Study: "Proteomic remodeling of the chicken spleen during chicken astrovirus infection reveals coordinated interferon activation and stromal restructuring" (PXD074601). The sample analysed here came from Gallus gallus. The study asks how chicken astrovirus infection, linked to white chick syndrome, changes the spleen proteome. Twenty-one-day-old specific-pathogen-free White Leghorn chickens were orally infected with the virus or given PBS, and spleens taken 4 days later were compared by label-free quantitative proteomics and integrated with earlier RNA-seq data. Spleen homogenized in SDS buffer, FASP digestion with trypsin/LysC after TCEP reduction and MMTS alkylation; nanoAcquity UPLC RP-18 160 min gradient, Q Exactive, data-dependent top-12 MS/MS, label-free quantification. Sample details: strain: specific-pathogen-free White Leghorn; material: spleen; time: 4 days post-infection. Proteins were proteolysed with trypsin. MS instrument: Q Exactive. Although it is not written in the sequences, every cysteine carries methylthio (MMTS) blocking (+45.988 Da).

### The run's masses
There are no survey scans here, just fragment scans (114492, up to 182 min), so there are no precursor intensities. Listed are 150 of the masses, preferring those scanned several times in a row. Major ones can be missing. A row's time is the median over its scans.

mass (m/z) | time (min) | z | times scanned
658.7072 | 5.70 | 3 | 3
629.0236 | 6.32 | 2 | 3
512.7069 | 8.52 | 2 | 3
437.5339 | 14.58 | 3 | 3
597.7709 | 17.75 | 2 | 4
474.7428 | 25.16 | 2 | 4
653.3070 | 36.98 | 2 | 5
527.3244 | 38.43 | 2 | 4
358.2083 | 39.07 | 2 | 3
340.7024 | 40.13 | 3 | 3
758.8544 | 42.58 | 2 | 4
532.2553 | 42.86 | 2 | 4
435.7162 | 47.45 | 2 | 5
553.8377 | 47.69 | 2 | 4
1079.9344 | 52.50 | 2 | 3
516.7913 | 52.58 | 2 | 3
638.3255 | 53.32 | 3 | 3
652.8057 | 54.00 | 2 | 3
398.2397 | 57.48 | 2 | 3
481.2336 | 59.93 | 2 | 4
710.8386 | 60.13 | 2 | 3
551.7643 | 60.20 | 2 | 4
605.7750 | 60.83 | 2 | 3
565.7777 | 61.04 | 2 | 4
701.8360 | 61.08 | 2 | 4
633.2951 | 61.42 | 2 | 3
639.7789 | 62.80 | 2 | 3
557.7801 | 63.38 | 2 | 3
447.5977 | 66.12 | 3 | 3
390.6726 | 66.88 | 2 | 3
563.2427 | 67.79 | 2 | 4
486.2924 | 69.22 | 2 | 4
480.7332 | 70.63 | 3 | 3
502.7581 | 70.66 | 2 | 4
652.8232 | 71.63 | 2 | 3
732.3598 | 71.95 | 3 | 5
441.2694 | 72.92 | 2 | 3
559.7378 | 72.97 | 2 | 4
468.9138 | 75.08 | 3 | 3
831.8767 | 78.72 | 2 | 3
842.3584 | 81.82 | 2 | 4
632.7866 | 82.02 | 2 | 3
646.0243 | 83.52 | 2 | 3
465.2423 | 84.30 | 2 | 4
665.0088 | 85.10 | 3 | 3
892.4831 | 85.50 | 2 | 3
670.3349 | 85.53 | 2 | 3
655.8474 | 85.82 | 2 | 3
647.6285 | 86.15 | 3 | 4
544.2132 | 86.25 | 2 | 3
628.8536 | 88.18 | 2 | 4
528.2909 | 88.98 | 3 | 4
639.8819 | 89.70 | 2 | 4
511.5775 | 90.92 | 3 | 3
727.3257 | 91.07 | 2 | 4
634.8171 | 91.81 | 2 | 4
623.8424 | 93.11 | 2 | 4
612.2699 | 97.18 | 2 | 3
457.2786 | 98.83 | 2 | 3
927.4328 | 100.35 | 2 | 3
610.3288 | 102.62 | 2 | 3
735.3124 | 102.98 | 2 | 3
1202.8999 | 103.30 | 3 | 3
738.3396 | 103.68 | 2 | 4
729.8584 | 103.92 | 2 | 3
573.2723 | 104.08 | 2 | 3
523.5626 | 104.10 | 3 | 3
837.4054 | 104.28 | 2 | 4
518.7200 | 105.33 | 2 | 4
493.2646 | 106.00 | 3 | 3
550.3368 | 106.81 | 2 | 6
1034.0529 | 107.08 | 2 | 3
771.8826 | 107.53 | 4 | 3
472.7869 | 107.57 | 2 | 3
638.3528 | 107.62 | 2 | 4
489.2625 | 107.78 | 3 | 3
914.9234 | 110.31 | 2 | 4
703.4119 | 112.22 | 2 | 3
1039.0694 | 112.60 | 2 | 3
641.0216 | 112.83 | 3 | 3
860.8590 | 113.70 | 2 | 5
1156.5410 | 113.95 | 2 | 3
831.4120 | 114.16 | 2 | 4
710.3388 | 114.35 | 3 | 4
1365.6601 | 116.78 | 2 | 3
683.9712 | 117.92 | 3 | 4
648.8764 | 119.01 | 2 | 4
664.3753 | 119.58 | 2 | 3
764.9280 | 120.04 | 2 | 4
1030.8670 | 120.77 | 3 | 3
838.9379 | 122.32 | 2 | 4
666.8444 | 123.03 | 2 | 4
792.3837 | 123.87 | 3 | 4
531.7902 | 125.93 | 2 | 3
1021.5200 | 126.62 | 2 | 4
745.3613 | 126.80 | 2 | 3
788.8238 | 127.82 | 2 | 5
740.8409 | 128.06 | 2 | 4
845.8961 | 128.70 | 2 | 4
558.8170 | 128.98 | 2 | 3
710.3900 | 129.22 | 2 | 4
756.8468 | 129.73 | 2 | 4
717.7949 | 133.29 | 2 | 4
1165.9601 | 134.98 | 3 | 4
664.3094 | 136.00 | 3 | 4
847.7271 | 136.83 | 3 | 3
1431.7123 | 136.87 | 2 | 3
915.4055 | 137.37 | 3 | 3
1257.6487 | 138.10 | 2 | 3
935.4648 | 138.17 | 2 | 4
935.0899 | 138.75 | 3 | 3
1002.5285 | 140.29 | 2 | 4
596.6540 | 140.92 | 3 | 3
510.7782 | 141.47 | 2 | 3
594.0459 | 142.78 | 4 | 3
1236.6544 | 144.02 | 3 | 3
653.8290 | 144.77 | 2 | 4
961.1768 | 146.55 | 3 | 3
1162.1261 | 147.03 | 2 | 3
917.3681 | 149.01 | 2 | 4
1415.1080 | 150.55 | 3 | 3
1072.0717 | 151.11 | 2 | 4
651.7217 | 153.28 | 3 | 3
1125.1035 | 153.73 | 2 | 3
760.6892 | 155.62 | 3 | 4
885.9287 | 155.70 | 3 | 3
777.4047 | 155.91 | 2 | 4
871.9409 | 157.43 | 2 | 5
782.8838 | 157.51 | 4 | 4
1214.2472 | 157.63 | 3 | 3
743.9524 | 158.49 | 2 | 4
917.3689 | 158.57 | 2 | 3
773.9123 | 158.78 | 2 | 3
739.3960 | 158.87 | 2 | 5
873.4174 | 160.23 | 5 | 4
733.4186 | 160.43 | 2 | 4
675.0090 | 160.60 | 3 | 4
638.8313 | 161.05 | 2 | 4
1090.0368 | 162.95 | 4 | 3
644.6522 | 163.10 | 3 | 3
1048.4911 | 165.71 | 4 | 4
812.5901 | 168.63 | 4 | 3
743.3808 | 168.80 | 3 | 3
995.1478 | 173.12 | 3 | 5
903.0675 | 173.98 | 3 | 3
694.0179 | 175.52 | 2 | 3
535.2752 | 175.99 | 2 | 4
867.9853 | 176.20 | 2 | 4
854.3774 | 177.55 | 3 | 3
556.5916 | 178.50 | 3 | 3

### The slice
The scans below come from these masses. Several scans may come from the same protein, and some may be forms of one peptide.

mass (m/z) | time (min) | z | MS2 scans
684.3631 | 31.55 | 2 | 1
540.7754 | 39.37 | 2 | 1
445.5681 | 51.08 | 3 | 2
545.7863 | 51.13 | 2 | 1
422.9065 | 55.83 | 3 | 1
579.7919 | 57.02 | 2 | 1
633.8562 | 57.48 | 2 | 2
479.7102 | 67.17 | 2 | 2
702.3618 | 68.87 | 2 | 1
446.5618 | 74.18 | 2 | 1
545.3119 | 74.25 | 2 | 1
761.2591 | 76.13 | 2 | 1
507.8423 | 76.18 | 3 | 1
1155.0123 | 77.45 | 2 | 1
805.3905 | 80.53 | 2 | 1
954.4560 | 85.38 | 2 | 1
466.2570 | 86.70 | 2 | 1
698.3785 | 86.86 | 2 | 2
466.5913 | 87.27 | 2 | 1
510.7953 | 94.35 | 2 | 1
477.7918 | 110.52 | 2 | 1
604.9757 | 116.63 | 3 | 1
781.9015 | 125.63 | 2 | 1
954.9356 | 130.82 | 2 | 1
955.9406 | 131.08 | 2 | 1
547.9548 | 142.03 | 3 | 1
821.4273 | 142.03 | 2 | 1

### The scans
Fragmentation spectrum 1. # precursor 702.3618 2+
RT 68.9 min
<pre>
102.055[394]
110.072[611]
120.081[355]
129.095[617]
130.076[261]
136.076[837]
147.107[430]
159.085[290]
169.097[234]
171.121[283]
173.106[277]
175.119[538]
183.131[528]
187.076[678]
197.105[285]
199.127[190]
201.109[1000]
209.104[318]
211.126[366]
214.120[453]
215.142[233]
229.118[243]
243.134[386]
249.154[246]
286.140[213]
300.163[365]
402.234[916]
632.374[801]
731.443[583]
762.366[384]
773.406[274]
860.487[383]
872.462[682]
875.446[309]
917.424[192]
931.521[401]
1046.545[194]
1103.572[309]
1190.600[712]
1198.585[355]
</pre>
Peak annotations: y1 (175.12); y6 (632.37); y7 (731.44); y8 (860.49); y9 (931.52); y10 (1046.55); y11 (1103.57); y12 (1190.60); b2 (214.12); int EVG (286.14); imm E (102.06)
Possible sequences: {"VNSGDAEVGSSLLR": 0.99}

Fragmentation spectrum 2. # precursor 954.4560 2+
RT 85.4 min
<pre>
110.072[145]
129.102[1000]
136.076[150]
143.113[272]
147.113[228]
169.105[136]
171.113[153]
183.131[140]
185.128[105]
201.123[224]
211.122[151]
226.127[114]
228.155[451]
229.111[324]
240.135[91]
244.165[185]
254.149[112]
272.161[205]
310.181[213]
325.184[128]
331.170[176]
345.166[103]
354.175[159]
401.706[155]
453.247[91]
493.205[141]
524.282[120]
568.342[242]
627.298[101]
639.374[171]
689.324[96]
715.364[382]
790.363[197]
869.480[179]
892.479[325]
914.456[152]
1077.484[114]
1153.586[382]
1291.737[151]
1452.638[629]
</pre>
Peak annotations: y1 (147.11); y2 (310.18); y5 (627.30); y6 (790.36); y8 (1077.48); y11 (1452.64); y1-18 (129.10); a2 (201.12); imm Y (136.08)
Possible sequences: {"EVVKPYDWTYTTDYK": 0.90}

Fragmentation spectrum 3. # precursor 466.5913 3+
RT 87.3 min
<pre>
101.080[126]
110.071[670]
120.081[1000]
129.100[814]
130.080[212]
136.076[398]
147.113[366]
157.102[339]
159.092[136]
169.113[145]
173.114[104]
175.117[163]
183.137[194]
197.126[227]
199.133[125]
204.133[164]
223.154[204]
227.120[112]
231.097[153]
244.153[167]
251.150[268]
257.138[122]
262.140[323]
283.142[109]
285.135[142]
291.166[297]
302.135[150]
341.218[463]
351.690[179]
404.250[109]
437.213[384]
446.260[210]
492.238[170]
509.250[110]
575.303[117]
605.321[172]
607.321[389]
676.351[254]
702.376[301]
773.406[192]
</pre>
Peak annotations: y1 (147.11); y2 (262.14); y4 (446.26); y5 (575.30); y6 (676.35); b2 (251.15); b4 (437.21); b6 (607.32); a2 (223.15); int TEA (302.14); imm H (110.07)
Possible sequences: {"HLADLGLTEAIDK selected as M+2": 0.99}

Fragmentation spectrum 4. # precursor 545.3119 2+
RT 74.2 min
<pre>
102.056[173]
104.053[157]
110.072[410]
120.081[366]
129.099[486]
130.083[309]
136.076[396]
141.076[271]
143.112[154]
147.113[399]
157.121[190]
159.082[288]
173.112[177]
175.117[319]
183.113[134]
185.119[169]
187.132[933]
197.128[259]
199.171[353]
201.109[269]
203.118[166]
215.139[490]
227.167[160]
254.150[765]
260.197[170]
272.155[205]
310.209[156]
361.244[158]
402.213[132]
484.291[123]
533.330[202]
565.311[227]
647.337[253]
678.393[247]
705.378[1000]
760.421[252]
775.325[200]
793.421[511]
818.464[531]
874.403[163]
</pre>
Peak annotations: y1 (147.11); y2 (260.20); y3 (361.24); y5 (533.33); y7 (705.38); y8 (818.46); b3-18 (254.15)
Possible sequences: {"GTLLGDTATLK": 0.99}

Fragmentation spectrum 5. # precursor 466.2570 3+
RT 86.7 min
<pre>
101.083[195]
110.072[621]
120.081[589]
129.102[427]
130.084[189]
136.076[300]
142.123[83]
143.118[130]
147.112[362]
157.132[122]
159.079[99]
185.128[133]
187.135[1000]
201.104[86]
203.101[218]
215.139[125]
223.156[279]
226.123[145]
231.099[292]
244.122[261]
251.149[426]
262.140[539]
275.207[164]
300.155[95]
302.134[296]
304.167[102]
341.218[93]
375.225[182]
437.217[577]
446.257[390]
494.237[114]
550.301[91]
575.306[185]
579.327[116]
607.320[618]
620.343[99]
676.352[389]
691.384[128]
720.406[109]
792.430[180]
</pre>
Peak annotations: y1 (147.11); y2 (262.14); y3 (375.23); y4 (446.26); y5 (575.31); y6 (676.35); b2 (251.15); b4 (437.22); b5 (550.30); b6 (607.32); b6^2 (304.17); b7 (720.41); y1-18 (129.10); y1-17 (130.08); a2 (223.16); a6 (579.33); int LA-28 (157.13); int LA (185.13); int TE-28 (203.10); int LT (215.14); int TE (231.10); int LAD (300.16); int TEA (302.13); imm H (110.07)
Possible sequences: {"HLADLGLTEAIDK selected as M+1": 0.99}

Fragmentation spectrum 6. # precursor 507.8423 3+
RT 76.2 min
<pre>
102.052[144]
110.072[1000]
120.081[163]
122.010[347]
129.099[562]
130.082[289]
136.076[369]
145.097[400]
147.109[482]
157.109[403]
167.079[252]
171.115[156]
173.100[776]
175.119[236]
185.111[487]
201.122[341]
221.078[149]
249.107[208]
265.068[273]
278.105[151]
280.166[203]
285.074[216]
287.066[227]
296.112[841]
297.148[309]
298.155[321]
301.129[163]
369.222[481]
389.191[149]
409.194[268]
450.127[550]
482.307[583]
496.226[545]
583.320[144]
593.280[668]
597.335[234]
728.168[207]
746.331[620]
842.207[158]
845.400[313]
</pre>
Peak annotations: y2 (296.11); y3 (409.19); y4 (496.23); y5 (593.28); b3 (450.13); b5 (728.17); b6 (842.21); a1 (122.01); a2 (285.07); imm H (110.07); imm Y (136.08)
Possible sequences: {"CYHCENSPSLCK": 0.99}

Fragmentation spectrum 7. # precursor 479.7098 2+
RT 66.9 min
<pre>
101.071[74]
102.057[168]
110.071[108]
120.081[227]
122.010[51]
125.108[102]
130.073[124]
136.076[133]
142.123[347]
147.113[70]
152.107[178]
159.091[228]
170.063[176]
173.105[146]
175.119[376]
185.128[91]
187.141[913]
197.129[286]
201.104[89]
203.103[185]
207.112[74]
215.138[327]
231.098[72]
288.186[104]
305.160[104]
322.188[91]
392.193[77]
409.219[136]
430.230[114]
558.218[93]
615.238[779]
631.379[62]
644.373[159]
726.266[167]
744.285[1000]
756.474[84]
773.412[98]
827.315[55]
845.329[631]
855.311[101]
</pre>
Peak annotations: y1 (175.12); y2 (322.19); y3 (409.22); y4 (558.22); y5 (615.24); y6 (744.29); y7 (845.33); b2 (215.14); y2-17 (305.16); y3-17 (392.19); y6-18 (726.27); y7-18 (827.32); b2-18 (197.13); int TE-28 (203.10); int TE (231.10); imm F (120.08)
Possible sequences: {"LTEGCSFR": 0.99}

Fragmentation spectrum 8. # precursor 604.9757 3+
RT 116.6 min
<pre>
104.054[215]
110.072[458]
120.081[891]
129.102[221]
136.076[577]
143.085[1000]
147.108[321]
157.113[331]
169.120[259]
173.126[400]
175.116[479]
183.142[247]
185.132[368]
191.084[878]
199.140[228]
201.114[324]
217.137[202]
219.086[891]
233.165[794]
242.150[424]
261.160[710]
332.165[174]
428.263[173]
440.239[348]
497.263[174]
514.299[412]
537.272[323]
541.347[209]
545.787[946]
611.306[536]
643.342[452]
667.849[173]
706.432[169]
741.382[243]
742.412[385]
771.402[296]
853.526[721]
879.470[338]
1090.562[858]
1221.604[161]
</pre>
Peak annotations: y1 (175.12); y4 (514.30); y5 (643.34); y6 (742.41); y7 (879.47); y7^2 (440.24); y8^2 (497.26); y9 (1090.56); y9^2 (545.79); y10 (1221.60); y10^2 (611.31); y11^2 (667.85); y12^2 (741.38); b3 (332.17); y9-17^2 (537.27); a2 (191.08); int IF-28 (233.17); int IF (261.16); imm M (104.05); imm H (110.07); imm F (120.08)
Possible sequences: {"SMIFIMPNHVEPLER": 0.99}

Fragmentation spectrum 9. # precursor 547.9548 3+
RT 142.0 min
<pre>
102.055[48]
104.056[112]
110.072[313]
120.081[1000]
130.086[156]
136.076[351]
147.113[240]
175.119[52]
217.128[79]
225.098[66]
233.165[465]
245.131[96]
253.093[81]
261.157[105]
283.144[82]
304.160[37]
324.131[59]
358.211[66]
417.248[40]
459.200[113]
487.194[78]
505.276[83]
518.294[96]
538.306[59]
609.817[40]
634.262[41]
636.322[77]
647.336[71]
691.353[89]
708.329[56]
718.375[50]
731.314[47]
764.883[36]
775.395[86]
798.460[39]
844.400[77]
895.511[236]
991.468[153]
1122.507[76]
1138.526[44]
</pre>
Peak annotations: y1 (147.11); y4 (538.31); y6 (798.46); y7 (895.51); y10^2 (609.82); y11^2 (691.35); y12^2 (764.88); b2 (261.16); b7 (844.40); b8 (991.47); y1-17 (130.09); a2 (233.17); int DH-28 (225.10); int PF (245.13); int DH (253.09); int ADH (324.13); int PFI (358.21); int YADH (487.19); int PFIFM (636.32); imm H (110.07); imm F (120.08); imm Y (136.08)
Possible sequences: {"LFYADHPFIFMIK": 0.99}

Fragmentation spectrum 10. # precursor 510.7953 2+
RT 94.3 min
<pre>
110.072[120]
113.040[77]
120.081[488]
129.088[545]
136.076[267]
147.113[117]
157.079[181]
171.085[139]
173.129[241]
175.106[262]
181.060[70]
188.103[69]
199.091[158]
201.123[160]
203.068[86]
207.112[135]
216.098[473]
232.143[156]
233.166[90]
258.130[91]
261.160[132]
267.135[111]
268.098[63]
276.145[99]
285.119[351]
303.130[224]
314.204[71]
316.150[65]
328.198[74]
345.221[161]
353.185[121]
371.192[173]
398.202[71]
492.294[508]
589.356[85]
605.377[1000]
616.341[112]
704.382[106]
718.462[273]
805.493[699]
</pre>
Peak annotations: y2 (232.14); y3 (345.22); y4 (492.29); y5 (605.38); y6 (718.46); y7 (805.49); b2 (216.10); b3 (303.13); y3-17 (328.20); b3-18 (285.12); b4-18 (398.20); a2 (188.10); int SI-28 (173.13); int SI (201.12); int LF-28 (233.17); int LF (261.16); imm F (120.08)
Possible sequences: {"TNSILFIGR": 0.99}

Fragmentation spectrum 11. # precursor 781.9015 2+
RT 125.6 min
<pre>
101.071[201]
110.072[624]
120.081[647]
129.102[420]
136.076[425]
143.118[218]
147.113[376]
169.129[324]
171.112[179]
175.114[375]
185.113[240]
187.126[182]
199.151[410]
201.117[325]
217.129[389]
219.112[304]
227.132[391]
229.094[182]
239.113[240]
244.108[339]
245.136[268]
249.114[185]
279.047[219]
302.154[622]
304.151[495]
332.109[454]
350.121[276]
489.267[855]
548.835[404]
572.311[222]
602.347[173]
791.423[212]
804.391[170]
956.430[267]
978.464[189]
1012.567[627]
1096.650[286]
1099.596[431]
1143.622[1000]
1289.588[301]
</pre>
Peak annotations: y1 (147.11); y5 (489.27); y6 (602.35); y10 (1012.57); y11 (1099.60); b3 (350.12); y1-18 (129.10); b3-18 (332.11)
Possible sequences: {"CSILSPELALPTGSK selected as M+1": 0.90}

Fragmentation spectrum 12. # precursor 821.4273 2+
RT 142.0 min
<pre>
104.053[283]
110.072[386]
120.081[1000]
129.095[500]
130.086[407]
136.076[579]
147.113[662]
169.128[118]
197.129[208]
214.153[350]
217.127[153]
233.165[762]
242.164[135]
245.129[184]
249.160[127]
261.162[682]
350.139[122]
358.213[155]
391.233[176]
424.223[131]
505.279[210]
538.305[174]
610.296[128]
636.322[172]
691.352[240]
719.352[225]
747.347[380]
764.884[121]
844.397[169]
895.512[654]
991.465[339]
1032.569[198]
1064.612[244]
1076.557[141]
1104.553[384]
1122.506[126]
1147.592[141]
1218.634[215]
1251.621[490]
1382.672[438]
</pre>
The same neutral mass as scan 9, in a different charge state and at about the same time. Shared peaks include that scan's b2, b7, b8, y1, y4, y7, y11^2 and y12^2.
Peak annotations: y1 (147.11); y3 (391.23); y4 (538.31); y7 (895.51); y8 (1032.57); y9 (1147.59); y10 (1218.63); y11^2 (691.35); y12^2 (764.88); b2 (261.16); b3 (424.22); b6 (747.35); b7 (844.40); b8 (991.47); b9 (1104.55); b10 (1251.62); b11 (1382.67); y1-17 (130.09); a2 (233.17); a6 (719.35); a9 (1076.56); int PF (245.13); int PFI (358.21); int PFIF (505.28); int PFIFM (636.32); imm M (104.05); imm H (110.07); imm F (120.08); imm Y (136.08)
Possible sequences: {"LFYADHPFIFMIK": 0.99}

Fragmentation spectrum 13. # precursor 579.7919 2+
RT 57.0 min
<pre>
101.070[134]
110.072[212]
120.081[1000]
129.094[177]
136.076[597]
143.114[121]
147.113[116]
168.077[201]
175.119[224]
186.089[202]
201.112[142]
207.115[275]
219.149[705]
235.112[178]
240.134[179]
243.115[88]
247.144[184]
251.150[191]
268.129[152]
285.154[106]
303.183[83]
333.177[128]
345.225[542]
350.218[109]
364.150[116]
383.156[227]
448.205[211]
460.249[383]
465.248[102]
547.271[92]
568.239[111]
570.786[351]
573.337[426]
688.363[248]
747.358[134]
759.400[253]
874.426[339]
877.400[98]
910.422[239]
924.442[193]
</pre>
Peak annotations: none
Possible sequences: no peptide assigned

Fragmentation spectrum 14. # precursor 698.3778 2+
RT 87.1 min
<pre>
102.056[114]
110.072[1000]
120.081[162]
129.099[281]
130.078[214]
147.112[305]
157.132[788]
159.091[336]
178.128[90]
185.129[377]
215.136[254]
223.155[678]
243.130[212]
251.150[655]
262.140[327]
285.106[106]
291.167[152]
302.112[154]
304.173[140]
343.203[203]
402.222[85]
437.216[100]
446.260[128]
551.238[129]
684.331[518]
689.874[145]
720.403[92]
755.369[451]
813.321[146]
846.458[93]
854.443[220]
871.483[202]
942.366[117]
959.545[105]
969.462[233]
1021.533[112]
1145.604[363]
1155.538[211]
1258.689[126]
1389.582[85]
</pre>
Peak annotations: y1 (147.11); y2 (262.14); y4 (446.26); y8 (846.46); y9 (959.55); y11 (1145.60); y12 (1258.69); b2 (251.15); b4 (437.22); b7 (720.40); b10 (1021.53); b3-18 (304.17); b8-18^2 (402.22); a2 (223.16); int LA-28 (157.13); int LA (185.13); imm E (102.06); imm H (110.07)
Possible sequences: {"HLADLGLTEAIDK": 0.99}

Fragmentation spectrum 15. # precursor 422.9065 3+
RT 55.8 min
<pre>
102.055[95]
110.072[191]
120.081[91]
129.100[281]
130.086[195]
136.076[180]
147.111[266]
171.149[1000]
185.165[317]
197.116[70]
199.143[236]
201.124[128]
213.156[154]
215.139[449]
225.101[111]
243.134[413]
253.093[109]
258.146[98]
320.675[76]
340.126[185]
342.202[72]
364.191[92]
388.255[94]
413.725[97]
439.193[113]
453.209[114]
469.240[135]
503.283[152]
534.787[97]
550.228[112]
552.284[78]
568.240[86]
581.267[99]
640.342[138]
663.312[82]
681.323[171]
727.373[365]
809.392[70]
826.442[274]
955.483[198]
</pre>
Peak annotations: y1 (147.11); y3 (388.26); y4 (503.28); y5 (640.34); y5^2 (320.68); y6 (727.37); y6^2 (364.19); y7 (826.44); y7^2 (413.73); y8 (955.48); y9^2 (534.79); b2 (199.14); y1-17 (130.09); y2-17 (258.15); y8-18^2 (469.24); b10-17^2 (552.28); a2 (171.15); int LE-28 (215.14); int LE (243.13); int HD (253.09); int SHD (340.13); int VLE (342.20); int VSHD (439.19); int EVSH (453.21); imm E (102.06); imm H (110.07)
Possible sequences: {"VVLEVSHDLQK": 0.99}

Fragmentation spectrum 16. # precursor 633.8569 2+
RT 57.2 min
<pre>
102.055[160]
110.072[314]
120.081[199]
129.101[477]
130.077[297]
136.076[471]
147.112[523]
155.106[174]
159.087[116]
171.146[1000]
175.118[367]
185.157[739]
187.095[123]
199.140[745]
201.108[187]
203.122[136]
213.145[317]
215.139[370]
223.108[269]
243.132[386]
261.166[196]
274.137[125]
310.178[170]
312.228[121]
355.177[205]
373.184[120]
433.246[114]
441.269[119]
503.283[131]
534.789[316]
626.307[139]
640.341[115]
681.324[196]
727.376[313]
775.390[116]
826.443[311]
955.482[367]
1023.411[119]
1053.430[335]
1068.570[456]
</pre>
The same neutral mass as scan 15, at another charge. Recurring here: scan 15's b2, y1, y4, y5, y6, y7, y8 and y9^2.
Peak annotations: y1 (147.11); y4 (503.28); y5 (640.34); y6 (727.38); y7 (826.44); y8 (955.48); y9 (1068.57); y9^2 (534.79); b2 (199.14); b3 (312.23); b4 (441.27); y1-18 (129.10); a2 (171.15); int LE-28 (215.14); int LE (243.13); imm E (102.06); imm H (110.07)
Possible sequences: {"VVLEVSHDLQK": 0.99}

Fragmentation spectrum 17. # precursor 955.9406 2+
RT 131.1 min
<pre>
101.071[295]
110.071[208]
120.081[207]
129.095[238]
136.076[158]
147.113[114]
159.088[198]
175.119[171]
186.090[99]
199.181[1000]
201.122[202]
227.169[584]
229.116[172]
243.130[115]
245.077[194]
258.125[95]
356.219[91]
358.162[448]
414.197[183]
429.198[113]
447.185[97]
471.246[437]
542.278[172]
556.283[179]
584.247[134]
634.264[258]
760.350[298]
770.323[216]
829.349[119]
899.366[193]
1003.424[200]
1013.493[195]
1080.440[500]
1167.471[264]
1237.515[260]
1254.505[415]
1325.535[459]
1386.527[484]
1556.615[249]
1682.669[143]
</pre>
Peak annotations: y1 (147.11); y9 (1080.44); y11 (1325.54); b2 (243.13); b3 (358.16); b4 (471.25)
Possible sequences: {"LEDLIMNNENANKNCK selected as M+2": 0.80}

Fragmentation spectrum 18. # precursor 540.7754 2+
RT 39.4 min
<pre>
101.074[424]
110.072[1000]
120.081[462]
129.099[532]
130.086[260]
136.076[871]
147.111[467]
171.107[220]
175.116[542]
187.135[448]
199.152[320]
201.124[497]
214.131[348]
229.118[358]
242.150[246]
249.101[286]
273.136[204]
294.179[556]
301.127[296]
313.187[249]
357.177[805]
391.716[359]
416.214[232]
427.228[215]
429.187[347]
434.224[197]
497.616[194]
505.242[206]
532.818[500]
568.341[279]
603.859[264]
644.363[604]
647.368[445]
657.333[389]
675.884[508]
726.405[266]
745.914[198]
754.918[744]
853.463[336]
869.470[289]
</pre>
Peak annotations: y1 (147.11); y4 (434.22); y6 (644.36); y1-17 (130.09); y4-18 (416.21); imm Y (136.08)
Possible sequences: {"YGTNPITGEK selected as M+1": 0.75}

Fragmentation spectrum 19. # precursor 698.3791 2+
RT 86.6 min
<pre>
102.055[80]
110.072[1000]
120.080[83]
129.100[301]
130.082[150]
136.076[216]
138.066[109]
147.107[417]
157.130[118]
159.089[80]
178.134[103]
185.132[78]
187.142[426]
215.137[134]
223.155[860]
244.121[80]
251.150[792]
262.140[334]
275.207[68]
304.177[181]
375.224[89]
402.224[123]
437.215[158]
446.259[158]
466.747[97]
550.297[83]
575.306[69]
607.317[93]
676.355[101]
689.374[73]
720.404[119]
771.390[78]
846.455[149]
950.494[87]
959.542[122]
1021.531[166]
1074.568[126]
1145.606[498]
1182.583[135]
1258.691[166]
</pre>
Same precursor as scan 14. The peaks in common include that scan's b7, b10, y2, y4, y8, y9, y11 and y12.
Peak annotations: y2 (262.14); y3 (375.22); y4 (446.26); y5 (575.31); y6 (676.36); y8 (846.46); y9 (959.54); y10 (1074.57); y11 (1145.61); y12 (1258.69); b2 (251.15); b4 (437.22); b5 (550.30); b6 (607.32); b7 (720.40); b9 (950.49); b10 (1021.53); b3-18 (304.18); b8-18^2 (402.22); b9-18^2 (466.75); a2 (223.16); parent-18^2 (689.37); int LT-28 (187.14); int LT (215.14); imm E (102.06); imm H (110.07)
Possible sequences: {"HLADLGLTEAIDK": 0.99}

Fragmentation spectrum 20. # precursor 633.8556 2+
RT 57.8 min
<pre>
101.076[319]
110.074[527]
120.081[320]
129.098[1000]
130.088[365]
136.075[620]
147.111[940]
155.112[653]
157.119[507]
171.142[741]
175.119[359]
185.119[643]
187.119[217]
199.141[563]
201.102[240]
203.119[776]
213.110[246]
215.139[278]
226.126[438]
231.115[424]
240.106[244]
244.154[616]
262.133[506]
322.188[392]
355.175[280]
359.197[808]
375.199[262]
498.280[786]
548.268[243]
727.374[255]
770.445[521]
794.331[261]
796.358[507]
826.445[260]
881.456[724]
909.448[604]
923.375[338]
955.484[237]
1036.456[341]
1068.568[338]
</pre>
The same neutral mass as scan 15, in a different charge state, but 2 min later. Recurring here: scan 15's b2, y1, y6, y7 and y8.
Peak annotations: y1 (147.11); y6 (727.37); y7 (826.45); y8 (955.48); y9 (1068.57); b2 (199.14); y1-17 (130.09)
Possible sequences: {"VVLEVSHDLQK": 0.99}
Likely also present: VMIEMDGTENK (2+), giving b2 (231.12); y5 (548.27); y7 (794.33); y8 (923.38); y9 (1036.46)

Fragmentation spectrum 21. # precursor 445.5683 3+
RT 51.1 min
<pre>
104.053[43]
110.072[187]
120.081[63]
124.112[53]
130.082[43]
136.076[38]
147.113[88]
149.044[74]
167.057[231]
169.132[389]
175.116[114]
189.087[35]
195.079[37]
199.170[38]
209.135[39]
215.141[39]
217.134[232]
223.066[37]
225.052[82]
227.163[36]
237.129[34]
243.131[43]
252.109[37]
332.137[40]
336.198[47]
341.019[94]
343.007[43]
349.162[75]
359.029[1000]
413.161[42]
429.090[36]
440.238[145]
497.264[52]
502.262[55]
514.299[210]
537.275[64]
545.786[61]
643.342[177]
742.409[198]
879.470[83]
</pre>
Against scan 8, this peptide measures about 478.22 Da lighter. Shared peaks include that scan's y1, y4, y5, y6, y7, y7^2, y8^2 and y9^2.
Peak annotations: y1 (175.12); y4 (514.30); y5 (643.34); y6 (742.41); y7 (879.47); y7^2 (440.24); y8^2 (497.26); y9^2 (545.79); y9-17^2 (537.28); a2 (217.13); int PNH (349.16); imm M (104.05); imm H (110.07)
Possible sequences: {"IMPNHVEPLER": 0.99}

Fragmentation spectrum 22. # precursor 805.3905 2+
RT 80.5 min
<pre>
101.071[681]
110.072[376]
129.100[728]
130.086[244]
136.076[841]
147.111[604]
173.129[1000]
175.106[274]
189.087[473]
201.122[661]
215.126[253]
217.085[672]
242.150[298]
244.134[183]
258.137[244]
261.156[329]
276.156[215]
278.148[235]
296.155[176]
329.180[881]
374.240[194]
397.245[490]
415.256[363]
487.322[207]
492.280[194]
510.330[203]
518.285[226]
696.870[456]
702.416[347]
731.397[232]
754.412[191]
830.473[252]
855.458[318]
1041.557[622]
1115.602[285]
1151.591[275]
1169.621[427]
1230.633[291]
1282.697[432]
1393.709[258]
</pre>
Peak annotations: y1 (147.11); y2 (261.16); y3 (374.24); y4 (487.32); y6 (702.42); y7 (830.47); y10 (1115.60); y11 (1230.63); y12 (1393.71); b2 (217.09); y1-17 (130.09); y2-17 (244.13); y9-17 (1041.56); a2 (189.09); imm Q (101.07); imm Y (136.08)
Possible sequences: {"SEYDGDLQSQLLNK": 0.99}
Likely also present: TVQLQSVTHVIEEK (2+), giving b2 (201.12); y2 (276.16); b3 (329.18); y4 (518.29); y6 (754.41); y7 (855.46); y10 (1169.62); y11 (1282.70)

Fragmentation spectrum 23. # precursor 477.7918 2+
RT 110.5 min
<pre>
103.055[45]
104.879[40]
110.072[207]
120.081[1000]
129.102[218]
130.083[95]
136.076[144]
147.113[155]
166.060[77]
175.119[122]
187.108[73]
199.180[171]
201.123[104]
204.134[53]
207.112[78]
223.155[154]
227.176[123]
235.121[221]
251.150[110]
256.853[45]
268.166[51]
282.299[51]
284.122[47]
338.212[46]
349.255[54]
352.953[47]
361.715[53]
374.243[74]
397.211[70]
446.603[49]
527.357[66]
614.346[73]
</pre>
Peak annotations: none
Possible sequences: no reliable match

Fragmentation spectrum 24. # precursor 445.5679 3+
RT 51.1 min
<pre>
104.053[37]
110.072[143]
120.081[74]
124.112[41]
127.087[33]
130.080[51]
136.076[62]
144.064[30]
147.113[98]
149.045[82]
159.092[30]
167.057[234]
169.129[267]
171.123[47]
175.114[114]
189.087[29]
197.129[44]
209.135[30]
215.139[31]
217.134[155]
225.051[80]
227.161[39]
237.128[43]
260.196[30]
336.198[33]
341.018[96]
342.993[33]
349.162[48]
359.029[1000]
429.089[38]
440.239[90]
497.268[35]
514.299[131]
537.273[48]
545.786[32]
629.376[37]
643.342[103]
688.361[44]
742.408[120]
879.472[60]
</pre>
The same precursor as scan 21 and at about the same time. Shared peaks include that scan's y4, y5, y6, y7, y7^2 and y9^2.
Peak annotations: y4 (514.30); y5 (643.34); y6 (742.41); y7 (879.47); y7^2 (440.24); y9^2 (545.79); y9-17^2 (537.27); int PNH (349.16); imm M (104.05); imm H (110.07)
Possible sequences: {"IMPNHVEPLER": 0.99}

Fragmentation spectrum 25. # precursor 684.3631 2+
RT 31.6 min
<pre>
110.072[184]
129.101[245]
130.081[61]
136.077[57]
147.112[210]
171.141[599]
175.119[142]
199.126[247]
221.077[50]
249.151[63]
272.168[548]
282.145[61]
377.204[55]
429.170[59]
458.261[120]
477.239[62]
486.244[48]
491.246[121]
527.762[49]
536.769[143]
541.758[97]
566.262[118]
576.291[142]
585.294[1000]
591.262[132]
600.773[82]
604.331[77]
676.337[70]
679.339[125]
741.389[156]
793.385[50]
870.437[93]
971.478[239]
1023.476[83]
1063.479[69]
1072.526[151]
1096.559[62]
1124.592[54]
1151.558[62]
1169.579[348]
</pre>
Peak annotations: y1 (147.11); y3 (377.20); y4 (491.25); y5 (604.33); y6 (741.39); y7 (870.44); y8 (971.48); y8^2 (486.24); y9 (1072.53); y9^2 (536.77); y10 (1169.58); y10^2 (585.29); y1-18 (129.10); y8-18^2 (477.24); y9-18^2 (527.76); y10-18^2 (576.29); int PTTEHI (679.34); imm H (110.07)
Possible sequences: {"VVPTTEHINTEK": 0.99}

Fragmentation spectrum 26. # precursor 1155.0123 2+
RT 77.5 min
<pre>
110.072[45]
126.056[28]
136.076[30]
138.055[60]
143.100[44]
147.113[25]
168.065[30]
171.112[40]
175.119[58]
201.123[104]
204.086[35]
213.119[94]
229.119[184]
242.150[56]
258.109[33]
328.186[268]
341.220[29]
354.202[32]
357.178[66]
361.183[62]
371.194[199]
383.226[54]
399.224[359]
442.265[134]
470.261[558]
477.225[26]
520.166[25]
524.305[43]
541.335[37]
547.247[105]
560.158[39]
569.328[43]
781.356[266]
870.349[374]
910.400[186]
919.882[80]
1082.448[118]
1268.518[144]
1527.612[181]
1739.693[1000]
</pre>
Peak annotations: y1 (175.12); y3 (361.18); y5 (547.25); y7 (781.36); y8 (910.40); y10 (1082.45); y12 (1268.52); y14 (1527.61); y16 (1739.69); y16^2 (870.35); y17^2 (919.88); b2 (229.12); b3 (328.19); b4 (399.22); b5 (470.26); b6 (569.33); a2 (201.12); a5 (442.27); a6 (541.34); int VA (171.11); int VAA (242.15); int VAAV (341.22); imm H (110.07)
Possible sequences: {"DLVAAVPDMQGEGDEPHGEGER selected as M+1": 0.99}

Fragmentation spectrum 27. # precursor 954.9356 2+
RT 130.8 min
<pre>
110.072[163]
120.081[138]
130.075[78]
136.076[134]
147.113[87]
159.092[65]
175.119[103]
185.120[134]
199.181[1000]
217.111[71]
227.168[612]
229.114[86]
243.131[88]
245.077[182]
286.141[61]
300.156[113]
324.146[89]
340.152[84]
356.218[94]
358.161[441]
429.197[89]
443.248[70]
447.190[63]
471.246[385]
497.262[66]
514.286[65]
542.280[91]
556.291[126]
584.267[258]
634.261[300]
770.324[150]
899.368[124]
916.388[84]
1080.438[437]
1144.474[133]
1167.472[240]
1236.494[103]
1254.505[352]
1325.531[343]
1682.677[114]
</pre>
Peak annotations: y1 (147.11); y9 (1080.44); y11 (1325.53); b2 (243.13); b3 (358.16); b4 (471.25); b3-18 (340.15); a4 (443.25)
Possible sequences: {"LEDLIMNNENANKNCK": 0.80}

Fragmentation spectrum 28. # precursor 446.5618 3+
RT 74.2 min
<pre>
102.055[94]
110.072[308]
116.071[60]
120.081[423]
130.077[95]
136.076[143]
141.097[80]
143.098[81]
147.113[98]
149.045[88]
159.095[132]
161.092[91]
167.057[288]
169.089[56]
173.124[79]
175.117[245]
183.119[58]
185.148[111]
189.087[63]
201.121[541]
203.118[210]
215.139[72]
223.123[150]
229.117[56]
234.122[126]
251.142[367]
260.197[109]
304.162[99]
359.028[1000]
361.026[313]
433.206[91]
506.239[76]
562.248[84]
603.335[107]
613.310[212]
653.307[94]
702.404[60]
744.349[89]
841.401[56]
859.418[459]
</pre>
Peak annotations: y1 (175.12); y2 (304.16); y3 (433.21); y4 (562.25); y7 (859.42); b2 (229.12); y6-18 (744.35); y7-18 (841.40); a2 (201.12); imm E (102.06); imm H (110.07)
Possible sequences: {"DLLHPSLEEER": 0.99}

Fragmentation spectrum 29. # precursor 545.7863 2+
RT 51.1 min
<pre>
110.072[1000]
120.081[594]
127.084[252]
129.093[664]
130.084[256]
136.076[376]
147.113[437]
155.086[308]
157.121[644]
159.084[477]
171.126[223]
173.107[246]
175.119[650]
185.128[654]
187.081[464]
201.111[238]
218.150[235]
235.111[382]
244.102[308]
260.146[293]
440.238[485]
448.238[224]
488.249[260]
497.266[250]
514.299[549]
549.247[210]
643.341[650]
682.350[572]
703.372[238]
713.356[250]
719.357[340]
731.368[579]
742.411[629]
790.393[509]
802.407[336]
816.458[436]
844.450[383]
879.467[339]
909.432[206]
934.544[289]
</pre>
Compared with scan 24, this peptide measures about 244.12 Da lighter. The peaks in common include that scan's y4, y5, y6, y7 and y7^2.
Peak annotations: y1 (175.12); y4 (514.30); y5 (643.34); y6 (742.41); y7 (879.47); y7^2 (440.24); imm H (110.07)
Possible sequences: {"PNHVEPLER": 0.99}

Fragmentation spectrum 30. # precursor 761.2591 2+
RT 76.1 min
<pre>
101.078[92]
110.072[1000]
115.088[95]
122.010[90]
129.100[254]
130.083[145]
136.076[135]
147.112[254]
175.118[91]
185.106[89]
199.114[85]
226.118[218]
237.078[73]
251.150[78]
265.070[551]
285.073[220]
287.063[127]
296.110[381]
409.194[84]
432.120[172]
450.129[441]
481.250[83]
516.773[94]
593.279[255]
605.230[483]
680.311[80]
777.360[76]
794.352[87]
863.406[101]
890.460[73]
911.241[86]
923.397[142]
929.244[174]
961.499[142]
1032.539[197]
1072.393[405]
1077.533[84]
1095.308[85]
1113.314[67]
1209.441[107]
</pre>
Same neutral mass as scan 6, at another charge and at about the same time. Recurring here: scan 6's b3, y2, y3 and y5.
Peak annotations: y1 (147.11); y2 (296.11); y3 (409.19); y5 (593.28); y6 (680.31); y7 (794.35); y8 (923.40); y9 (1072.39); y10^2 (605.23); b3 (450.13); b7 (929.24); b3-18 (432.12); b9-18 (1095.31); a1 (122.01); a2 (285.07); int HC (287.06); imm H (110.07); imm Y (136.08)
Possible sequences: {"CYHCENSPSLCK": 0.99}

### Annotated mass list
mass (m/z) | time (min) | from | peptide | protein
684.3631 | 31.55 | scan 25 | VVPTTEHINTEK | TIPRL
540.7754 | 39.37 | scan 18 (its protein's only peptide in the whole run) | YGTNPITGEK selected as M+1 (uncertain) | RING-type E3 ubiquitin-protein ligase PPIL2 (Q5ZJH3), if the peptide is right (rests on one peptide)
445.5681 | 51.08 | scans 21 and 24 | IMPNHVEPLER | SERPINH1
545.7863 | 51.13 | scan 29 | PNHVEPLER | SERPINH1
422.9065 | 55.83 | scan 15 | VVLEVSHDLQK | SERPINH1
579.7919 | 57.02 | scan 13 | unassigned | -
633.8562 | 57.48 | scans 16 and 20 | VVLEVSHDLQK | SERPINH1
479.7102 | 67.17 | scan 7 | LTEGCSFR | RPS27L
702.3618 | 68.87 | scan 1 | VNSGDAEVGSSLLR | MYCBP2
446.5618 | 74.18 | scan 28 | DLLHPSLEEER | RPS27L
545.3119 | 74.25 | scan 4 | GTLLGDTATLK | TIPRL
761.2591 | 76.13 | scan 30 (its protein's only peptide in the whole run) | CYHCENSPSLCK | CD59 (rests on one peptide)
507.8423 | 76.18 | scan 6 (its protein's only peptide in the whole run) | CYHCENSPSLCK | CD59 (rests on one peptide)
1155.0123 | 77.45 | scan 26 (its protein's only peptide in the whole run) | DLVAAVPDMQGEGDEPHGEGER selected as M+1 | Dr1-associated corepressor (A0A8V0X1U5) (rests on one peptide)
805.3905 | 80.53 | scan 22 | SEYDGDLQSQLLNK | MYCBP2
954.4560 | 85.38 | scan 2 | EVVKPYDWTYTTDYK | TIPRL
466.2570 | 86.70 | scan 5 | HLADLGLTEAIDK selected as M+1 | SERPINH1
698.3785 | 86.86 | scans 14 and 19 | HLADLGLTEAIDK | SERPINH1
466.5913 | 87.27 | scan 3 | HLADLGLTEAIDK selected as M+2 | SERPINH1
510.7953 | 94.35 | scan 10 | TNSILFIGR | SERPINH1
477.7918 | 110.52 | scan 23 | unassigned | -
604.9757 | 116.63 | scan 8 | SMIFIMPNHVEPLER | SERPINH1
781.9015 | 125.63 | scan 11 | CSILSPELALPTGSK selected as M+1 | MYCBP2
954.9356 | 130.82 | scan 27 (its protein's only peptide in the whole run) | LEDLIMNNENANKNCK (uncertain) | DST, if the peptide is right (rests on one peptide)
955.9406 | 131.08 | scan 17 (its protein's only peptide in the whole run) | LEDLIMNNENANKNCK selected as M+2 (uncertain) | DST, if the peptide is right (rests on one peptide)
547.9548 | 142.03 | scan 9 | LFYADHPFIFMIK | SERPINH1
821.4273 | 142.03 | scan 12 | LFYADHPFIFMIK | SERPINH1

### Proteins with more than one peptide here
- Scans 1, 11 and 22: 3 peptides of E3 ubiquitin-protein ligase MYCBP2 (MYCBP2, A0A8V0X3S6). These scans cover residues 1163-1177, 1879-1892 and 3551-3564 of its 4726 residues.
- Scans 2, 4 and 25: 3 peptides of TIP41-like protein (TIPRL, A0A8V0XU62). These scans cover residues 105-142 of its 277 residues.
- Scans 3, 5, 8, 9, 10, 12, 14, 15, 16, 19, 20, 21, 24 and 29: 7 peptides of Serpin H1 (SERPINH1, P13731). These scans cover residues 253-267, 296-319, 368-380 and 384-392 of its 405 residues.
- Scans 7 and 28: 2 peptides of 40S ribosomal protein S27 (RPS27L, A0A3Q2TV39). These scans cover residues 6-16 and 73-80 of its 84 residues.